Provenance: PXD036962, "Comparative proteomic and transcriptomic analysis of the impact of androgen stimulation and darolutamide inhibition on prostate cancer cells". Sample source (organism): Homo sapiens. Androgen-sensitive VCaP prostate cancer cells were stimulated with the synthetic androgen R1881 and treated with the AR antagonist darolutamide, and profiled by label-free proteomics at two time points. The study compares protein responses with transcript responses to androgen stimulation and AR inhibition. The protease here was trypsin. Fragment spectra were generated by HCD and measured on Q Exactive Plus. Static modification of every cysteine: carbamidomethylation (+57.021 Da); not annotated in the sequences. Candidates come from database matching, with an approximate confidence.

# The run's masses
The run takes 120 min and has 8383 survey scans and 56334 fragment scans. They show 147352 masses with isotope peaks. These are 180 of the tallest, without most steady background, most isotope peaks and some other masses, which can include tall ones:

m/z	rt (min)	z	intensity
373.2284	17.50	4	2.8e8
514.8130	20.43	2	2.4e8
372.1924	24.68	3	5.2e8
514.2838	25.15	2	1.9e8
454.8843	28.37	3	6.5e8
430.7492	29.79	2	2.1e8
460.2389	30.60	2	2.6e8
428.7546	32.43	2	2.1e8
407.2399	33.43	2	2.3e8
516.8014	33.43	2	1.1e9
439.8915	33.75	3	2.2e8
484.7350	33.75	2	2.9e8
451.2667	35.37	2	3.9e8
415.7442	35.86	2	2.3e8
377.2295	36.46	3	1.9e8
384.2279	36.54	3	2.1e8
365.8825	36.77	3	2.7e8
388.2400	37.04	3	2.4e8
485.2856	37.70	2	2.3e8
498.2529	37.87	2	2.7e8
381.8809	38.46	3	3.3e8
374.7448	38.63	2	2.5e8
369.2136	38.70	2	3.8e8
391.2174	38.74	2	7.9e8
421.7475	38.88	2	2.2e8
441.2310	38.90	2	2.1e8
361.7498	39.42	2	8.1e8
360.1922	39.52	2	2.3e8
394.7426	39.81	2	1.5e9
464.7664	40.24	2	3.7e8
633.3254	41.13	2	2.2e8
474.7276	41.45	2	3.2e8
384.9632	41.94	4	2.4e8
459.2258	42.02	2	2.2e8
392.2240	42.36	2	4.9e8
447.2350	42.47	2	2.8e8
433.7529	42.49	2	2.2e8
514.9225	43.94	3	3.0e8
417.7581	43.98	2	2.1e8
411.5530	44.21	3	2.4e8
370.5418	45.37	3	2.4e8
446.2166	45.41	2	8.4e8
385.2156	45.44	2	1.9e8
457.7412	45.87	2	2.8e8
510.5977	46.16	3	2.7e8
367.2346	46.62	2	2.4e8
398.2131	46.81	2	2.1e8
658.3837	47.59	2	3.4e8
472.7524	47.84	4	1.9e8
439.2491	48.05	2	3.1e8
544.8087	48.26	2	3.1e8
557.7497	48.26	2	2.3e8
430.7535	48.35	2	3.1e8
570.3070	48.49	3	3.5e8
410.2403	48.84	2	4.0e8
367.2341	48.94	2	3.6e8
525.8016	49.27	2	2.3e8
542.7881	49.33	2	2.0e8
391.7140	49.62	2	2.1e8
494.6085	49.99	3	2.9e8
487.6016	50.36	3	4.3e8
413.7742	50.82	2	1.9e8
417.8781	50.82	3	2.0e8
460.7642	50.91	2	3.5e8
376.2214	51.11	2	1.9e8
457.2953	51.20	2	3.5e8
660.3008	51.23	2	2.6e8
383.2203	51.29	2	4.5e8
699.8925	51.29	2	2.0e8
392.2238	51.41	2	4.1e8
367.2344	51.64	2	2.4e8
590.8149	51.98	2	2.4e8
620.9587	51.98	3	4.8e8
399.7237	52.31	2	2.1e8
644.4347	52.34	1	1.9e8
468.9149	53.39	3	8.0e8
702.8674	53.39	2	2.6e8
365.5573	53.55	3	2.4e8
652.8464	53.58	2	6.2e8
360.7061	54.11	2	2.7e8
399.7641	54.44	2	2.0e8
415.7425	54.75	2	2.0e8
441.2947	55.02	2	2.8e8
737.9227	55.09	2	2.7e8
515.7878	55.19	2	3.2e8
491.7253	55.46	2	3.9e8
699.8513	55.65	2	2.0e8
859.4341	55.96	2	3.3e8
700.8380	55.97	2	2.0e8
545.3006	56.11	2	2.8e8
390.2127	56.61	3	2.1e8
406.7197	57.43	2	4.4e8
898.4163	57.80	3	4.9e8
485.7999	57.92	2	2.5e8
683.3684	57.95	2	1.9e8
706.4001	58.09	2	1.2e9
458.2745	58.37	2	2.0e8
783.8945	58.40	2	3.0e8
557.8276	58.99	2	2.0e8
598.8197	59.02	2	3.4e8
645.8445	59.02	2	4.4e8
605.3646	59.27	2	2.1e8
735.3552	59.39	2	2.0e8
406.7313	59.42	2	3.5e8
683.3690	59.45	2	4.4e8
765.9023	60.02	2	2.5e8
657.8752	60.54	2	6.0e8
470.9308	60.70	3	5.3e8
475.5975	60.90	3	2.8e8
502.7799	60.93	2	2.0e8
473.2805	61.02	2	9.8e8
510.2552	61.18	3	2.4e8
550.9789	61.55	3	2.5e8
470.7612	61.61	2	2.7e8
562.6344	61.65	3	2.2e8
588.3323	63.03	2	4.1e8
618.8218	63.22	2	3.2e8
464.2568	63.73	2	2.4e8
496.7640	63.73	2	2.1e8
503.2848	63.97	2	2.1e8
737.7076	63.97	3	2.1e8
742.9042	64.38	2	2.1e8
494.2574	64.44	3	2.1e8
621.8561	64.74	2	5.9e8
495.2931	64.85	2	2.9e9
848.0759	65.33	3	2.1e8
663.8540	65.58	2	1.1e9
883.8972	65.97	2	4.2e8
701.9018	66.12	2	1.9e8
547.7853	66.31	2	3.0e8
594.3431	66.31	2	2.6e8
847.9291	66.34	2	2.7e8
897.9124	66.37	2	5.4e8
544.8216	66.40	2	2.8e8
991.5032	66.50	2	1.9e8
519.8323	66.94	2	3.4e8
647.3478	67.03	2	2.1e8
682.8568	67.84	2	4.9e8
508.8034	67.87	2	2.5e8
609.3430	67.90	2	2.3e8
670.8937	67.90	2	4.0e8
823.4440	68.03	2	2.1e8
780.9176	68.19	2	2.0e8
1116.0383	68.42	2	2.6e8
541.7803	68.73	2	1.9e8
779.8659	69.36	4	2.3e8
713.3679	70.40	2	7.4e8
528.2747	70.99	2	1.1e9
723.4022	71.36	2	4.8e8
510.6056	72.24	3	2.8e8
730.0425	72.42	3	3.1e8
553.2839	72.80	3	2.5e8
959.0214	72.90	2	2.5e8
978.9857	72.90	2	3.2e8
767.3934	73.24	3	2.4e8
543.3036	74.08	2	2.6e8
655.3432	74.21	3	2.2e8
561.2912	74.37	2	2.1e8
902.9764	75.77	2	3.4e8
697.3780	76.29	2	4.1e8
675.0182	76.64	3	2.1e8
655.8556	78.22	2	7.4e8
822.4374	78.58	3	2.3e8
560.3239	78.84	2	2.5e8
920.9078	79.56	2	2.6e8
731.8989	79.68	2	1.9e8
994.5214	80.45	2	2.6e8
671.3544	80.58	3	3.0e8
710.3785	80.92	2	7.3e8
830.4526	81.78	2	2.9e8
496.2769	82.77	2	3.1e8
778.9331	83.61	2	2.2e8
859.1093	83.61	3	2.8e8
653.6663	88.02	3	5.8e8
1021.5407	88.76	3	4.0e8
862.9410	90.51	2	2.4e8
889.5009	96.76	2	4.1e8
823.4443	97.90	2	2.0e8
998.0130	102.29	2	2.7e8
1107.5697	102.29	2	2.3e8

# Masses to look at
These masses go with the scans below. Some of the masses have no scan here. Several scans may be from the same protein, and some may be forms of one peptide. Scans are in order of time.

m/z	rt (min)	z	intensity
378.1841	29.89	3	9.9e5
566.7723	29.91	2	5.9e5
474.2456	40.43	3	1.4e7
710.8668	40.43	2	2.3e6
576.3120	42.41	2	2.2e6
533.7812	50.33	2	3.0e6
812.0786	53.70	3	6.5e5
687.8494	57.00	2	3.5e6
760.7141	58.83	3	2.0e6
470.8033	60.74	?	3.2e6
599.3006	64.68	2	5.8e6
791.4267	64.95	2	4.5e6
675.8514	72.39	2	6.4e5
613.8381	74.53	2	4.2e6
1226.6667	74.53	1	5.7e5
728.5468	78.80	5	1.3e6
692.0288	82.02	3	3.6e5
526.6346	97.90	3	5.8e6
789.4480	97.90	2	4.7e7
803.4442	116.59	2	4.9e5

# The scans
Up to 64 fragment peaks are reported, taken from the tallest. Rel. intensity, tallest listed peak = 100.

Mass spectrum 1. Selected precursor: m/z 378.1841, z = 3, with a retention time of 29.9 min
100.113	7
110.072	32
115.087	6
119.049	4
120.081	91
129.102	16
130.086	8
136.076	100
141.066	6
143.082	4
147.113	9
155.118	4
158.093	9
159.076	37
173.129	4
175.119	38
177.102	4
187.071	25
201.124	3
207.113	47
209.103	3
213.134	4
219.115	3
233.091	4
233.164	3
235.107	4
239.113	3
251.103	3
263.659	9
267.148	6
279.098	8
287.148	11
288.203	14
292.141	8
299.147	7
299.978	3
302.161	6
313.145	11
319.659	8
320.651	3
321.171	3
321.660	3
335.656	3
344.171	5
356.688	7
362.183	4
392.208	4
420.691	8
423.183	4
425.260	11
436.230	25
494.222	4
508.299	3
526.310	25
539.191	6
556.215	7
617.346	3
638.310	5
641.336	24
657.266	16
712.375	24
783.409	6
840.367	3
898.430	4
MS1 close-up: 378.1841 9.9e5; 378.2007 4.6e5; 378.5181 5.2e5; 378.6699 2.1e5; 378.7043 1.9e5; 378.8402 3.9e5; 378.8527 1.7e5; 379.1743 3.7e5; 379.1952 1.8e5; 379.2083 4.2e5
Marked peaks: 175.119 -> y1 +R, 288.203 -> y2 +L, 425.260 -> y3 +H, 213.134 -> y3²⁺, 526.310 -> y4 +T, 263.659 -> y4²⁺, 641.336 -> y5 +D, 321.171 -> y5²⁺, 712.375 -> y6 +A, 356.688 -> y6²⁺, 783.409 -> y7 +A, 392.208 -> y7²⁺, 898.430 -> y8 +D, 235.107 -> b2 +AY, 158.093 -> y1-NH3, 508.299 -> y4-H2O, 207.113 -> a2, 115.087 -> int(AA-CO), 143.082 -> int(AA), 159.076 -> int(DA-CO), 187.071 -> int(DA), 239.113 -> int(TH), 251.103 -> int(YD-CO), 279.098 -> int(YD), 110.072 -> imm. H, 136.076 -> imm. Y
ID: AYDAADTHLR, 99%
Source protein: Guanidinoacetate N-methyltransferase (GAMT, Q14353)

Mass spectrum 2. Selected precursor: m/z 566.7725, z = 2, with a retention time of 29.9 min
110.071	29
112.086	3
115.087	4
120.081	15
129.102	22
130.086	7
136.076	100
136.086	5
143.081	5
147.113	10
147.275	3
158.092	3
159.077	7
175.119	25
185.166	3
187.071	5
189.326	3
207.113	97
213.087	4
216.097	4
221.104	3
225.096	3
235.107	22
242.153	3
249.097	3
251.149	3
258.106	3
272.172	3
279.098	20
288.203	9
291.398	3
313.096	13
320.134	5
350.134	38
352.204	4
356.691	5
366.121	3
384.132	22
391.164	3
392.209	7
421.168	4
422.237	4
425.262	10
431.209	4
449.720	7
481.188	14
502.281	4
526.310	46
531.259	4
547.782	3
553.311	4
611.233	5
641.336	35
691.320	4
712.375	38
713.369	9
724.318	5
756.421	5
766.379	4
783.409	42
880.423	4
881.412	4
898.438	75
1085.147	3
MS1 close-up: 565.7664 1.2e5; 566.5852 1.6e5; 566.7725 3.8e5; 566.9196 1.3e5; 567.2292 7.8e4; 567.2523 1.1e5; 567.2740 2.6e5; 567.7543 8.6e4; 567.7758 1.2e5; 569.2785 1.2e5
The same neutral mass as scan 1, in a different charge state and at about the same time. The peaks in common include scan 1's y3, y4, y5, y6, y6²⁺, y7, y7²⁺ and y8.
Marked peaks: 175.119 -> y1 +R, 288.203 -> y2 +L, 425.262 -> y3 +H, 526.310 -> y4 +T, 641.336 -> y5 +D, 712.375 -> y6 +A, 356.691 -> y6²⁺, 783.409 -> y7 +A, 392.209 -> y7²⁺, 898.438 -> y8 +D, 449.720 -> y8²⁺, 531.259 -> y9²⁺ +Y, 235.107 -> b2 +AY, 350.134 -> b3 +D, 421.168 -> b4 +A, 158.092 -> y1-NH3, 766.379 -> y7-NH3, 880.423 -> y8-H2O, 881.412 -> y8-NH3, 207.113 -> a2, 115.087 -> int(AA-CO), 143.081 -> int(AA), 159.077 -> int(DA-CO), 187.071 -> int(DA), 251.149 -> int(HL), 258.106 -> int(DAA), 279.098 -> int(YD), 110.071 -> imm. H, 112.086 -> imm. R-NH3, 136.076 -> imm. Y
ID: AYDAADTHLR, 99%
Source protein: Guanidinoacetate N-methyltransferase (GAMT, Q14353)

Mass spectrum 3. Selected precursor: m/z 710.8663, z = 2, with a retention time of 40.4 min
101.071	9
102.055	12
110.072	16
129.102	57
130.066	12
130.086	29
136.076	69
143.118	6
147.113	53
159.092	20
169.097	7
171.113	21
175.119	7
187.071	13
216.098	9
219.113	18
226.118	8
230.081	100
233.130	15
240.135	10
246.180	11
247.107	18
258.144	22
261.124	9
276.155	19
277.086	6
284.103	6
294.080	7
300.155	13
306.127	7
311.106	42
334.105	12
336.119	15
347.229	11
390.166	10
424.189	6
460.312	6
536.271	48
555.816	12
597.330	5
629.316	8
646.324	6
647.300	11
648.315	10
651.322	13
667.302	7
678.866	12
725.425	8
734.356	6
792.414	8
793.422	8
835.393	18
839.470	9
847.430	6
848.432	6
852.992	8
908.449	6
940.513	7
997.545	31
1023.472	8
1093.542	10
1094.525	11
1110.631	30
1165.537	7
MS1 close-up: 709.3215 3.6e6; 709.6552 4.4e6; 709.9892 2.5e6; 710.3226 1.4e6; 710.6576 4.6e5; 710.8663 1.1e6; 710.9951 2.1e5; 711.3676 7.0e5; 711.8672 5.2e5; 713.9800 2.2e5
Marked peaks: 147.113 -> y1 +K, 246.180 -> y2 +V, 347.229 -> y3 +T, 460.312 -> y4 +L, 725.425 -> y6 +HQ, 839.470 -> y7 +N, 940.513 -> y8 +T, 997.545 -> y9 +G, 1110.631 -> y10 +L, 555.816 -> y10²⁺, 311.106 -> b2 +YM[+15.9949], 424.189 -> b3 +L, 129.102 -> y1-H2O, 130.086 -> y1-NH3, 247.107 -> b2-CH4SO, 678.866 -> prec-CH4SO²⁺, 101.071 -> imm. Q, 110.072 -> imm. H, 136.076 -> imm. Y
ID: YM[+15.9949]LGTNHQLTVK, 99%
Source protein: Protein DOP1B (DOP1B, Q9Y3R5)

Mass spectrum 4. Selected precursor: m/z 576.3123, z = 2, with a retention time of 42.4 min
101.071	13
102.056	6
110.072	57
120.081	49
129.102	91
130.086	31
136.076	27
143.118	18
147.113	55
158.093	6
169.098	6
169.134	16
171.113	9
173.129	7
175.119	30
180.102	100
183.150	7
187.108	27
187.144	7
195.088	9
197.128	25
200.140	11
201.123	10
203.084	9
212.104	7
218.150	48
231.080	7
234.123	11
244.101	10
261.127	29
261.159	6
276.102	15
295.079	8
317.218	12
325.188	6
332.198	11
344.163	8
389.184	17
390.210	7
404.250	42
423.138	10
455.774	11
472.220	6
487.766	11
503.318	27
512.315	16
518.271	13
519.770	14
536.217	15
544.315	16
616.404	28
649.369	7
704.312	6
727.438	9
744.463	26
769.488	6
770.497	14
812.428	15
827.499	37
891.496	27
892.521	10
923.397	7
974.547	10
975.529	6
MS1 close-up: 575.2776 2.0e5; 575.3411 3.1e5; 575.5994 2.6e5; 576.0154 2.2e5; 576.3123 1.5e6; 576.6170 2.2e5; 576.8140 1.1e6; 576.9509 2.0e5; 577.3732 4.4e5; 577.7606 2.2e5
Marked peaks: 147.113 -> y1 +K, 218.150 -> y2 +A, 317.218 -> y3 +V, 404.250 -> y4 +S, 503.318 -> y5 +V, 616.404 -> y6 +L, 744.463 -> y7 +Q, 891.496 -> y8 +M[+15.9949], 519.770 -> y9²⁺ +M[+15.9949], 261.127 -> b2 +IM[+15.9949], 536.217 -> b4 +M[+15.9949]Q, 129.102 -> y1-H2O, 130.086 -> y1-NH3, 200.140 -> y2-H2O, 201.123 -> y2-NH3, 727.438 -> y7-NH3, 827.499 -> y8-CH4SO, 197.128 -> b2-CH4SO, 344.163 -> b3-CH4SO, 472.220 -> b4-CH4SO, 544.315 -> prec-CH4SO²⁺, 389.184 -> int(M[+15.9949]QL), 423.138 -> int(M[+15.9949]M[+15.9949]Q), 101.071 -> imm. Q
ID: IM[+15.9949]M[+15.9949]QLVSVAK, 99%
Source protein: Protein DOP1B (DOP1B, Q9Y3R5)

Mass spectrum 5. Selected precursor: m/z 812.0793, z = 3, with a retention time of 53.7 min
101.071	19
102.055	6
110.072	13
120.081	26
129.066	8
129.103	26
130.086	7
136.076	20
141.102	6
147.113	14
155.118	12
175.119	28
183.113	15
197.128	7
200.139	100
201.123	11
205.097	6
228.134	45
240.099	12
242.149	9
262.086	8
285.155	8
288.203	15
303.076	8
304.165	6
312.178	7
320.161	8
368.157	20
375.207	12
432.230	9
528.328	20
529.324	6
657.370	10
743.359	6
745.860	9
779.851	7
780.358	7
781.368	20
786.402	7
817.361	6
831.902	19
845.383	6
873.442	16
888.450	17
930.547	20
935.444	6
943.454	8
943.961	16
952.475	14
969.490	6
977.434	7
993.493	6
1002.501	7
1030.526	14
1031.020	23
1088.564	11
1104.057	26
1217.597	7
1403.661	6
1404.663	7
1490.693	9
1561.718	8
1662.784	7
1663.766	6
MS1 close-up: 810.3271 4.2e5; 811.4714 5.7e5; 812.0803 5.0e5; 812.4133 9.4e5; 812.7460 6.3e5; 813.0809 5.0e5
Marked peaks: 175.119 -> y1 +R, 528.328 -> y5, 657.370 -> y6 +E, 786.402 -> y7 +E, 873.442 -> y8 +S, 1403.661 -> y13, 1490.693 -> y14 +S, 745.860 -> y14²⁺, 1561.718 -> y15 +A, 781.368 -> y15²⁺, 1662.784 -> y16 +T, 831.902 -> y16²⁺, 888.450 -> y17²⁺ +L, 952.475 -> y18²⁺ +Q, 1030.526 -> y20²⁺ +GV, 1104.057 -> y21²⁺ +F, 228.134 -> b2 +NI, 375.207 -> b3 +F, 432.230 -> b4 +G, 1088.564 -> b11, 1217.597 -> b12 +E, 1002.501 -> b19²⁺, 943.454 -> y18-H2O²⁺, 943.961 -> y18-NH3²⁺, 993.493 -> b19-H2O²⁺, 200.139 -> a2, 129.066 -> int(AG), 205.097 -> int(FG), 242.149 -> int(QL), 285.155 -> int(GVQ), 304.165 -> int(FGV), 101.071 -> imm. Q, 102.055 -> imm. E, 120.081 -> imm. F, 1031.020 -> y20²⁺ M+1, 1404.663 -> y13 M+1
ID: NIFGVQLTASGEESKSEEPAGKR, 99%
Source protein: Protein DOP1B (DOP1B, Q9Y3R5)

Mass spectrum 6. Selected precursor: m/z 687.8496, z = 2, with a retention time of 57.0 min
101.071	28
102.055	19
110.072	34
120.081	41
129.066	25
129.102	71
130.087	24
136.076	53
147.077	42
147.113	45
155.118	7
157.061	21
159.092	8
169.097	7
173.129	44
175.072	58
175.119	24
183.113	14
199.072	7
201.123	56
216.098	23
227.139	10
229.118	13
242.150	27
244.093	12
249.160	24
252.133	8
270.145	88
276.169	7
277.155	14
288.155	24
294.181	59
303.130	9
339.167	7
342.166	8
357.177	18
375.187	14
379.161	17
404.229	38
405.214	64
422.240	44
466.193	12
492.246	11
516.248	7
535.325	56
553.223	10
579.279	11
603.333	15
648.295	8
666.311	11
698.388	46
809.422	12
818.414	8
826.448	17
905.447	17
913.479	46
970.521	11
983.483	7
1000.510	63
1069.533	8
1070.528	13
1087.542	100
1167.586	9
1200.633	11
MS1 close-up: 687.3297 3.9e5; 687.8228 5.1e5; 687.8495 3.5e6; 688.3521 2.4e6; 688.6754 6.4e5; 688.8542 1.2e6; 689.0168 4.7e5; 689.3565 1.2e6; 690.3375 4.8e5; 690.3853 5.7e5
Marked peaks: 147.113 -> y1 +K, 294.181 -> y2 +F, 422.240 -> y3 +Q, 535.325 -> y4 +L, 698.388 -> y5 +Y, 826.448 -> y6 +Q, 913.479 -> y7 +S, 1000.510 -> y8 +S, 1087.542 -> y9 +S, 1200.633 -> y10 +L, 175.072 -> b2 +SS, 288.155 -> b3 +L, 375.187 -> b4 +S, 129.102 -> y1-H2O, 130.087 -> y1-NH3, 276.169 -> y2-H2O, 277.155 -> y2-NH3, 404.229 -> y3-H2O, 405.214 -> y3-NH3, 809.422 -> y6-NH3, 983.483 -> y8-NH3, 492.246 -> y8-NH3²⁺, 1069.533 -> y9-H2O, 157.061 -> b2-H2O, 270.145 -> b3-H2O, 357.177 -> b4-H2O, 147.077 -> a2, 173.129 -> int(SL-CO), 183.113 -> int(SL-H2O), 201.123 -> int(SL), 216.098 -> int(SQ), 242.150 -> int(LQ), 303.130 -> int(SSQ), 379.161 -> int(SQY), 466.193 -> int(SSQY), 101.071 -> imm. Q, 120.081 -> imm. F, 136.076 -> imm. Y
ID: SSLSSSQYLQFK, 99%
Source protein: Endogenous retrovirus group K member 5 Gag polyprotein (ERVK-5, Q9HDB9)

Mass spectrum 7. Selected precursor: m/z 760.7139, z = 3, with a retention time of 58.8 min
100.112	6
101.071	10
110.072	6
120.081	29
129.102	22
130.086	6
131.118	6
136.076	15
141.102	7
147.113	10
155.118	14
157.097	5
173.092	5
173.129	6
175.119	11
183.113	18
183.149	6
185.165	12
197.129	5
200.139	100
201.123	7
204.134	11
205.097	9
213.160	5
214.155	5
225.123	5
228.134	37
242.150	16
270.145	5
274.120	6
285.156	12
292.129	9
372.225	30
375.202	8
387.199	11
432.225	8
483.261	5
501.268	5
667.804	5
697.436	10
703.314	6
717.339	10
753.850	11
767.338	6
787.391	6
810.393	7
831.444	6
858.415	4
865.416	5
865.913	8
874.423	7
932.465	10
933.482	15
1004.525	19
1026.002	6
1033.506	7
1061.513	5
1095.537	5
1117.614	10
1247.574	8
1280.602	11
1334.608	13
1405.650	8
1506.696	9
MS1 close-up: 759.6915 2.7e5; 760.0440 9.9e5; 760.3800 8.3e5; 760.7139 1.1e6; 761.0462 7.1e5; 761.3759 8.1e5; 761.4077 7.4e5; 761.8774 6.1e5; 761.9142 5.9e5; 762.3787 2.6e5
Marked peaks: 147.113 -> y1 +K, 204.134 -> y2 +G, 372.225 -> y4 +PA, 501.268 -> y5 +E, 717.339 -> y7 +SE, 932.465 -> y9 +SK, 1061.513 -> y10 +E, 1247.574 -> y12 +GE, 1334.608 -> y13 +S, 667.804 -> y13²⁺, 1405.650 -> y14 +A, 1506.696 -> y15 +T, 753.850 -> y15²⁺, 810.393 -> y16²⁺ +L, 874.423 -> y17²⁺ +Q, 1026.002 -> y20²⁺ +FGV, 228.134 -> b2 +NI, 375.202 -> b3 +F, 432.225 -> b4 +G, 129.102 -> y1-H2O, 130.086 -> y1-NH3, 483.261 -> y5-H2O, 865.416 -> y17-H2O²⁺, 865.913 -> y17-NH3²⁺, 200.139 -> a2, 157.097 -> int(GV), 173.092 -> int(TA), 205.097 -> int(FG), 214.155 -> int(QL-CO), 242.150 -> int(QL), 285.156 -> int(GVQ), 101.071 -> imm. Q, 120.081 -> imm. F
ID: NIFGVQLTASGEESKSEEPAGK at M+2, 99%
Source protein: Protein DOP1B (DOP1B, Q9Y3R5)

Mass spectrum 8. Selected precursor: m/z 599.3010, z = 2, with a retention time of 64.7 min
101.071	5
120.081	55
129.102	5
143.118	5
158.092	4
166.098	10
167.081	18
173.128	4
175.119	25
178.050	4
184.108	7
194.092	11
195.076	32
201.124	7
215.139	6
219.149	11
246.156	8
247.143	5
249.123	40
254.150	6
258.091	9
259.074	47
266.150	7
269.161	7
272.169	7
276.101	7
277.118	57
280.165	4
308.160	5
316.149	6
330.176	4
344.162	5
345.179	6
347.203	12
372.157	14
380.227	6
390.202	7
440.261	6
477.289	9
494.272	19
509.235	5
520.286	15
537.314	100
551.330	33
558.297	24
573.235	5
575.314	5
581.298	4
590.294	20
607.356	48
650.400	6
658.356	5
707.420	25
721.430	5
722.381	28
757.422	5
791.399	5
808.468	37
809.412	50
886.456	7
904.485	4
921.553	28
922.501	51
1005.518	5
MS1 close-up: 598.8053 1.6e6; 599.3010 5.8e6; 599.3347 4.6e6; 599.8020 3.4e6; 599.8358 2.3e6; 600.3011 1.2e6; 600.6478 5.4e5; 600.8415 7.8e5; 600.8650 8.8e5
Marked peaks: 175.119 -> y1 +R, 246.156 -> y2 +A, 347.203 -> y3 +T, 494.272 -> y4 +F, 607.356 -> y5 +L, 722.381 -> y6 +D, 809.412 -> y7 +S, 922.501 -> y8 +L, 276.101 -> b2 +QM[+15.9949], 158.092 -> y1-NH3, 330.176 -> y3-NH3, 791.399 -> y7-H2O, 904.485 -> y8-H2O, 258.091 -> b2-H2O, 259.074 -> b2-NH3, 372.157 -> b3-NH3, 573.235 -> b5-H2O, 101.071 -> a1, 590.294 -> prec-H2O²⁺, 173.128 -> int(LS-CO), 201.124 -> int(LS), 249.123 -> int(FT), 316.149 -> int(LSD), 120.081 -> imm. F
ID: QM[+15.9949]LSDLFTAR, 99%
Source protein: Protein DOP1B (DOP1B, Q9Y3R5)

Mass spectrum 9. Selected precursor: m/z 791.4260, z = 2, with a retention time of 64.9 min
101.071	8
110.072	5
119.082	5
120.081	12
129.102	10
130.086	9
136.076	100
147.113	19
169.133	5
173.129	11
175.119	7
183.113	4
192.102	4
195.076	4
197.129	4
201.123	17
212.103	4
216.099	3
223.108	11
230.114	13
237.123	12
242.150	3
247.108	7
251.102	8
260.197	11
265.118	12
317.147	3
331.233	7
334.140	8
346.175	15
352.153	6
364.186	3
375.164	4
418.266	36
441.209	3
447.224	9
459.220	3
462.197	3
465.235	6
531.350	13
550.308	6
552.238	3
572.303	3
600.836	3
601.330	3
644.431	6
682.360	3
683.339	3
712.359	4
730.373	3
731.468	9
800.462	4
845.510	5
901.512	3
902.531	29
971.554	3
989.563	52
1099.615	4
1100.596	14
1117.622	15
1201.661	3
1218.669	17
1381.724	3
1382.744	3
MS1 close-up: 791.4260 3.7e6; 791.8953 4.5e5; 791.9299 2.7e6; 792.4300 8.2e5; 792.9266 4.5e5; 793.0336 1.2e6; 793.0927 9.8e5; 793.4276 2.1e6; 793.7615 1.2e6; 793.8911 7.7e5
Marked peaks: 147.113 -> y1 +K, 260.197 -> y2 +I, 331.233 -> y3 +A, 418.266 -> y4 +S, 531.350 -> y5 +I, 644.431 -> y6 +L, 731.468 -> y7 +S, 845.510 -> y8 +N, 902.531 -> y9 +G, 989.563 -> y10 +S, 1117.622 -> y11 +Q, 1218.669 -> y12 +T, 1381.724 -> y13 +Y, 201.123 -> b2 +LS, 364.186 -> b3 +Y, 465.235 -> b4 +T, 129.102 -> y1-H2O, 130.086 -> y1-NH3, 971.554 -> y10-H2O, 1099.615 -> y11-H2O, 1100.596 -> y11-NH3, 550.308 -> y11-H2O²⁺, 600.836 -> y12-H2O²⁺, 601.330 -> y12-NH3²⁺, 682.360 -> y13-H2O²⁺, 183.113 -> b2-H2O, 346.175 -> b3-H2O, 447.224 -> b4-H2O, 173.129 -> a2, 212.103 -> int(TQ-H2O), 216.099 -> int(QS), 223.108 -> int(SY-CO), 230.114 -> int(TQ), 237.123 -> int(YT-CO), 247.108 -> int(YT-H2O), 251.102 -> int(SY), 265.118 -> int(YT), 317.147 -> int(TQS), 334.140 -> int(SYT-H2O), 352.153 -> int(SYT), 101.071 -> imm. Q, 136.076 -> imm. Y
ID: LSYTQSGNSLISAIK, 99%
Source protein: Protein DOP1B (DOP1B, Q9Y3R5)

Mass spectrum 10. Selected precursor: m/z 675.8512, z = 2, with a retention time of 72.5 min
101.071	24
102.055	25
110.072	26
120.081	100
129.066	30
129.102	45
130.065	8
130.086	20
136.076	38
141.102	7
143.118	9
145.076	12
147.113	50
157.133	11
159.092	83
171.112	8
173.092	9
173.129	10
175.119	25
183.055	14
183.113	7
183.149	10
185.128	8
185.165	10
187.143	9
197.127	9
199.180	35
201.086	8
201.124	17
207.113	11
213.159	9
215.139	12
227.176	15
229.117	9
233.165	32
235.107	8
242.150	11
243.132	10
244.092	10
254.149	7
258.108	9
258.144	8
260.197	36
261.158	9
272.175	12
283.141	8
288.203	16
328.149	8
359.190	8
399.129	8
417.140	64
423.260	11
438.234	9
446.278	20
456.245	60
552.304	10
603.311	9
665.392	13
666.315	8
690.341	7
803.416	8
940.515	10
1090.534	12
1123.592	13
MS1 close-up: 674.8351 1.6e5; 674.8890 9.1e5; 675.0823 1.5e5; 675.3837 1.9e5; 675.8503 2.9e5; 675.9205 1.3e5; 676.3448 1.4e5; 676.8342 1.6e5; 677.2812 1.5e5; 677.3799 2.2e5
Marked peaks: 147.113 -> y1 +K, 359.190 -> y3 +PD, 456.245 -> y4 +P, 603.311 -> y5 +F, 690.341 -> y6 +S, 803.416 -> y7 +L, 1090.534 -> y10 +DTA, 261.158 -> b2 +FL, 129.102 -> y1-H2O, 130.086 -> y1-NH3, 438.234 -> y4-H2O, 233.165 -> a2, 120.081 -> imm. F
ID: FLDTALSFPPDK, 99%
Source protein: Protein DOP1B (DOP1B, Q9Y3R5)

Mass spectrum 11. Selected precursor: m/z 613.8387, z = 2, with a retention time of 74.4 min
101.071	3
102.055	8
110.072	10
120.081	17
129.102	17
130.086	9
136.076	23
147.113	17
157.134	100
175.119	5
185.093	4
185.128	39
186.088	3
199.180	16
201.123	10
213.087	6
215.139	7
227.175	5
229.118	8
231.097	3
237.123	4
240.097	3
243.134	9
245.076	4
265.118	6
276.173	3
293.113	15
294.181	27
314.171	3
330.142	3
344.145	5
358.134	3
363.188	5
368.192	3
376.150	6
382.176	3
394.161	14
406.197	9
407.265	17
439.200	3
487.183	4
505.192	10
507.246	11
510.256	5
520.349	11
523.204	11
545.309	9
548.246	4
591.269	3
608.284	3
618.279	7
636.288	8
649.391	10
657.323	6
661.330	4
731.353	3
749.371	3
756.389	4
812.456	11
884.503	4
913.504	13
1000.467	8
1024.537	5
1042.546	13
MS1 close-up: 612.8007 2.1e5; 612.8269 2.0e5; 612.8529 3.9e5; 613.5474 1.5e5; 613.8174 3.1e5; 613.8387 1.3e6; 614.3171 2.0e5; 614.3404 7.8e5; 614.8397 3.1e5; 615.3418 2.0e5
Marked peaks: 147.113 -> y1 +K, 294.181 -> y2 +F, 407.265 -> y3 +I, 520.349 -> y4 +I, 649.391 -> y5 +E, 812.456 -> y6 +Y, 913.504 -> y7 +T, 1042.546 -> y8 +E, 185.128 -> b2 +AL, 314.171 -> b3 +E, 129.102 -> y1-H2O, 130.086 -> y1-NH3, 276.173 -> y2-H2O, 1024.537 -> y8-H2O, 157.134 -> a2, 213.087 -> int(ET-H2O), 215.139 -> int(LE-CO), 231.097 -> int(ET), 237.123 -> int(TY-CO), 243.134 -> int(LE), 265.118 -> int(TY), 293.113 -> int(YE), 376.150 -> int(ETY-H2O), 394.161 -> int(ETY), 406.197 -> int(YEI), 507.246 -> int(LETY), 523.204 -> int(ETYE), 102.055 -> imm. E, 120.081 -> imm. F, 136.076 -> imm. Y
ID: ALETYEIIFK, 99%
Source protein: Protein DOP1B (DOP1B, Q9Y3R5) (or a close relative)
Further peaks fit a co-eluting peptide: LLDEVFFSEK (2+, m/z 613.82): 227.175 -> b2, 363.188 -> y3, 510.256 -> y4, 657.323 -> y5, 756.389 -> y6, 1000.467 -> y8

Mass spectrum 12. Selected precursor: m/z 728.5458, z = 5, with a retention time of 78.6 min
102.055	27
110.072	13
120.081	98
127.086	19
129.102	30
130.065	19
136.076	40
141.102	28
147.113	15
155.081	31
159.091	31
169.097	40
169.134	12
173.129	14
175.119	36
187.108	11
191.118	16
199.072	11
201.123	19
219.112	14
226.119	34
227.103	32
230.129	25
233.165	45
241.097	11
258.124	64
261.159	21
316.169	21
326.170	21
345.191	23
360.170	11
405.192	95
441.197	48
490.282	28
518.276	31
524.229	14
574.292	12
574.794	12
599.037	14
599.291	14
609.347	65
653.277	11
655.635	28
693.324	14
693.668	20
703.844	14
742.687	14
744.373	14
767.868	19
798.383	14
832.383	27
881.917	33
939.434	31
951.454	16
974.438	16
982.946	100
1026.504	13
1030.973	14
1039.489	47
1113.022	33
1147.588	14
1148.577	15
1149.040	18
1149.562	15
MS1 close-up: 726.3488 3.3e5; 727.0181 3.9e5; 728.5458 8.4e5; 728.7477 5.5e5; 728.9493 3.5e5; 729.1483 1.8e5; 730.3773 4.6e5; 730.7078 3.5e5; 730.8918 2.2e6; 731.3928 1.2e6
Marked peaks: 175.119 -> y1 +R, 609.347 -> y5, 767.868 -> y12²⁺, 832.383 -> y13²⁺ +E, 881.917 -> y14²⁺ +V, 939.434 -> y15²⁺ +D, 982.946 -> y16²⁺ +S, 655.635 -> y16³⁺, 1039.489 -> y17²⁺ +L, 693.324 -> y17³⁺, 1113.022 -> y18²⁺ +F, 798.383 -> y20³⁺ +PA, 258.124 -> b2 +WA, 405.192 -> b3 +F, 518.276 -> b4 +I, 744.373 -> b6 +PE, 974.438 -> y16-NH3²⁺, 1030.973 -> y17-NH3²⁺, 230.129 -> a2, 490.282 -> a4, 127.086 -> int(GP-CO), 141.102 -> int(PA-CO), 155.081 -> int(GP), 169.097 -> int(PA), 173.129 -> int(LS-CO), 191.118 -> int(AF-CO), 201.123 -> int(LS), 219.112 -> int(AF), 226.119 -> int(GPA), 227.103 -> int(PE), 233.165 -> int(FI-CO), 261.159 -> int(FI), 326.170 -> int(PEV), 441.197 -> int(PEVD), 102.055 -> imm. E, 110.072 -> imm. H, 120.081 -> imm. F, 159.091 -> imm. W
ID: WAFIPEVDTEGPAFLSDVEENHQECKPHTVR at M+1, 99%
Source protein: Protein DOP1B (DOP1B, Q9Y3R5)

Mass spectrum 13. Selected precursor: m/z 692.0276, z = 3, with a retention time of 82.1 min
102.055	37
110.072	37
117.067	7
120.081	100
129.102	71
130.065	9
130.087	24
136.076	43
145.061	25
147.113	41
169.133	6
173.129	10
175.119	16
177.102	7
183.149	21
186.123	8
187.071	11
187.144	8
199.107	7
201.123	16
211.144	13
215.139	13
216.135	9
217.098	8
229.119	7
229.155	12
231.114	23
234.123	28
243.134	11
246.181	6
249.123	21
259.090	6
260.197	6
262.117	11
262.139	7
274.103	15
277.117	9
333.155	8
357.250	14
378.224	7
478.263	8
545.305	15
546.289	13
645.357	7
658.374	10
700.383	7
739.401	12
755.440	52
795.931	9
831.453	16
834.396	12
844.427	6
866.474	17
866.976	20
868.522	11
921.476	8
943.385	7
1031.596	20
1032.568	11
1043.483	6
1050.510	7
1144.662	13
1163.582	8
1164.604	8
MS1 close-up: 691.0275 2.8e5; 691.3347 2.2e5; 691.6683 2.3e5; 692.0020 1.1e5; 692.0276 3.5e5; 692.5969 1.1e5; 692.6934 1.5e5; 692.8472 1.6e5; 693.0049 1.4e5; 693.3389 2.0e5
Marked peaks: 175.119 -> y1 +R, 545.305 -> y4 +IQE, 755.440 -> y6 +PL, 378.224 -> y6²⁺, 868.522 -> y7 +L, 1031.596 -> y8 +Y, 1144.662 -> y9 +L, 145.061 -> b2 +SG, 274.103 -> b3 +E, 1043.483 -> b9, 117.067 -> a2, 102.055 -> imm. E, 110.072 -> imm. H, 136.076 -> imm. Y
ID: SGELDQYHLYLPLIQER, 99%
Source protein: Protein DOP1B (DOP1B, Q9Y3R5)

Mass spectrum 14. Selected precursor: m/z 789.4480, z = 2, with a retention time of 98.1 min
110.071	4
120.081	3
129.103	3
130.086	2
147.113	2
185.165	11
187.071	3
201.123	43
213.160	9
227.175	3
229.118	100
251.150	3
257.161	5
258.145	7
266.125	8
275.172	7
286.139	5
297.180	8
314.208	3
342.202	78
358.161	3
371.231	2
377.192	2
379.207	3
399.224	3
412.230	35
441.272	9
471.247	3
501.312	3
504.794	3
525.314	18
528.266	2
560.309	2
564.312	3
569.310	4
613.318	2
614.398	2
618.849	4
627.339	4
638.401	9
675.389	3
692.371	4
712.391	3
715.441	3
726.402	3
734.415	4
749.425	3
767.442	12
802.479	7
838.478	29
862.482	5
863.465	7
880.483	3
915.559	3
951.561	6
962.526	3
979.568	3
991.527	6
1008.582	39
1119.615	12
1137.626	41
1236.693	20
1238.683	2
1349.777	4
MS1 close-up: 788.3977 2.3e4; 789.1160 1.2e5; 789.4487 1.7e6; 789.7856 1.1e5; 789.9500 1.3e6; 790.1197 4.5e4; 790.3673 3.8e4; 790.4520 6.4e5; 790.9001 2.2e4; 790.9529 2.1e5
Marked peaks: 147.113 -> y1 +K, 275.172 -> y2 +Q, 412.230 -> y3 +H, 525.314 -> y4 +L, 638.401 -> y5 +I, 767.442 -> y6 +E, 838.478 -> y7 +A, 951.561 -> y8 +L, 1008.582 -> y9 +G, 504.794 -> y9²⁺, 1137.626 -> y10 +E, 1236.693 -> y11 +V, 618.849 -> y11²⁺, 1349.777 -> y12 +L, 675.389 -> y12²⁺, 229.118 -> b2 +DL, 342.202 -> b3 +L, 441.272 -> b4 +V, 627.339 -> b6 +EG, 129.103 -> y1-H2O, 130.086 -> y1-NH3, 257.161 -> y2-H2O, 258.145 -> y2-NH3, 749.425 -> y6-H2O, 1119.615 -> y10-H2O, 560.309 -> y10-H2O²⁺, 201.123 -> a2, 314.208 -> a3, 185.165 -> int(LV-CO), 187.071 -> int(EG), 213.160 -> int(LV), 227.175 -> int(LL), 251.150 -> int(LH), 266.125 -> int(HQ), 286.139 -> int(VEG), 379.207 -> int(LHQ), 399.224 -> int(LVEG), 110.071 -> imm. H
ID: DLLVEGLAEILHQK, 99%
Source protein: Protein DOP1B (DOP1B, Q9Y3R5)

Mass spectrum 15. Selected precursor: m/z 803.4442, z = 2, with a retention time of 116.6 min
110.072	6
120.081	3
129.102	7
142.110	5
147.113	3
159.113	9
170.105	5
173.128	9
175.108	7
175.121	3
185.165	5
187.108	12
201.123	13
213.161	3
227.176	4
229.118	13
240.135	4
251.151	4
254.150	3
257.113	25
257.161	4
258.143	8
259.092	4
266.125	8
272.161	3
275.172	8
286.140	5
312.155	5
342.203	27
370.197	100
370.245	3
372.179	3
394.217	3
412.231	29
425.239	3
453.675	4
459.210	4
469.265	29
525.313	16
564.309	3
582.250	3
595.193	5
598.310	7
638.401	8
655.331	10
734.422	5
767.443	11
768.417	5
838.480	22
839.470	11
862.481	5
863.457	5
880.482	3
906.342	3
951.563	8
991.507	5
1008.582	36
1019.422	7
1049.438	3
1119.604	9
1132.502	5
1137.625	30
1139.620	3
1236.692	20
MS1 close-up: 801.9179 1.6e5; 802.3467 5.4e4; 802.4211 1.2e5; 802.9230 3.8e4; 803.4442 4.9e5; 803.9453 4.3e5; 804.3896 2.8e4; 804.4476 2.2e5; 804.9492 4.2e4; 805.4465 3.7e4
Relative to scan 14, this peptide measures about 27.99 Da heavier. Recurring here: that scan's y4, y5, y6, y7, y8, y9, y10 and y11. Moved by the same mass: that scan's b2 to 257.113, b3 to 370.197, b4 to 469.265, b6 to 655.331.
Marked peaks: 147.113 -> y1 +K, 275.172 -> y2 +Q, 412.231 -> y3 +H, 525.313 -> y4 +L, 638.401 -> y5 +I, 767.443 -> y6 +E, 838.480 -> y7 +A, 951.563 -> y8 +L, 1008.582 -> y9 +G, 1137.625 -> y10 +E, 1236.692 -> y11 +V, 257.113 -> b2 +[+27.9949]-DL, 370.197 -> b3 +L, 469.265 -> b4 +V, 598.310 -> b5 +E, 655.331 -> b6 +G, 768.417 -> b7 +L, 129.102 -> y1-H2O, 257.161 -> y2-H2O, 258.143 -> y2-NH3, 394.217 -> y3-H2O, 229.118 -> a2, 342.203 -> a3, 185.165 -> int(LV-CO), 213.161 -> int(LV), 227.176 -> int(LL), 251.151 -> int(LH), 266.125 -> int(HQ), 286.140 -> int(VEG), 110.072 -> imm. H
ID: [+27.9949]-DLLVEGLAEILHQK, 90%
Source protein: Protein DOP1B (DOP1B, Q9Y3R5)

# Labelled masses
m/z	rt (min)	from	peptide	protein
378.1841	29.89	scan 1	AYDAADTHLR	GAMT
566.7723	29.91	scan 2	AYDAADTHLR	GAMT
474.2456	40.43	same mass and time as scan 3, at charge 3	YM[+15.9949]LGTNHQLTVK	DOP1B
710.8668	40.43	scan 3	YM[+15.9949]LGTNHQLTVK	DOP1B
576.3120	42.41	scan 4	IM[+15.9949]M[+15.9949]QLVSVAK	DOP1B
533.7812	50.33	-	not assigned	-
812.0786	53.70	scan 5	NIFGVQLTASGEESKSEEPAGKR	DOP1B
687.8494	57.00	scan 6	SSLSSSQYLQFK	ERVK-5
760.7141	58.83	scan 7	NIFGVQLTASGEESKSEEPAGK at M+2	DOP1B
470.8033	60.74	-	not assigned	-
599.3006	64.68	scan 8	QM[+15.9949]LSDLFTAR	DOP1B
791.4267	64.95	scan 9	LSYTQSGNSLISAIK	DOP1B
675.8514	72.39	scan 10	FLDTALSFPPDK	DOP1B
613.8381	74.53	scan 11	ALETYEIIFK	DOP1B (or a close relative)
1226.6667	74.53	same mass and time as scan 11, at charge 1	ALETYEIIFK	DOP1B (or a close relative)
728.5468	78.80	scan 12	WAFIPEVDTEGPAFLSDVEENHQECKPHTVR at M+1	DOP1B
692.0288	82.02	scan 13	SGELDQYHLYLPLIQER	DOP1B
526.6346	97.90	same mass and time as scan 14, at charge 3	DLLVEGLAEILHQK	DOP1B
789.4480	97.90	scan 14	DLLVEGLAEILHQK	DOP1B
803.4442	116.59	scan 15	[+27.9949]-DLLVEGLAEILHQK	DOP1B

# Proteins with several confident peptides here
- Scans 3, 4, 5, 7, 8, 9, 10, 11, 12, 13, 14 and 15: 11 peptides of Protein DOP1B (DOP1B, Q9Y3R5). These scans cover residues 83-92, 218-229, 334-347, 406-420, 641-663, 694-703, 1355-1364, 2039-2055, 2155-2166 and 2175-2205 of its 2298 residues. 1 of the peptides could also come from a close relative.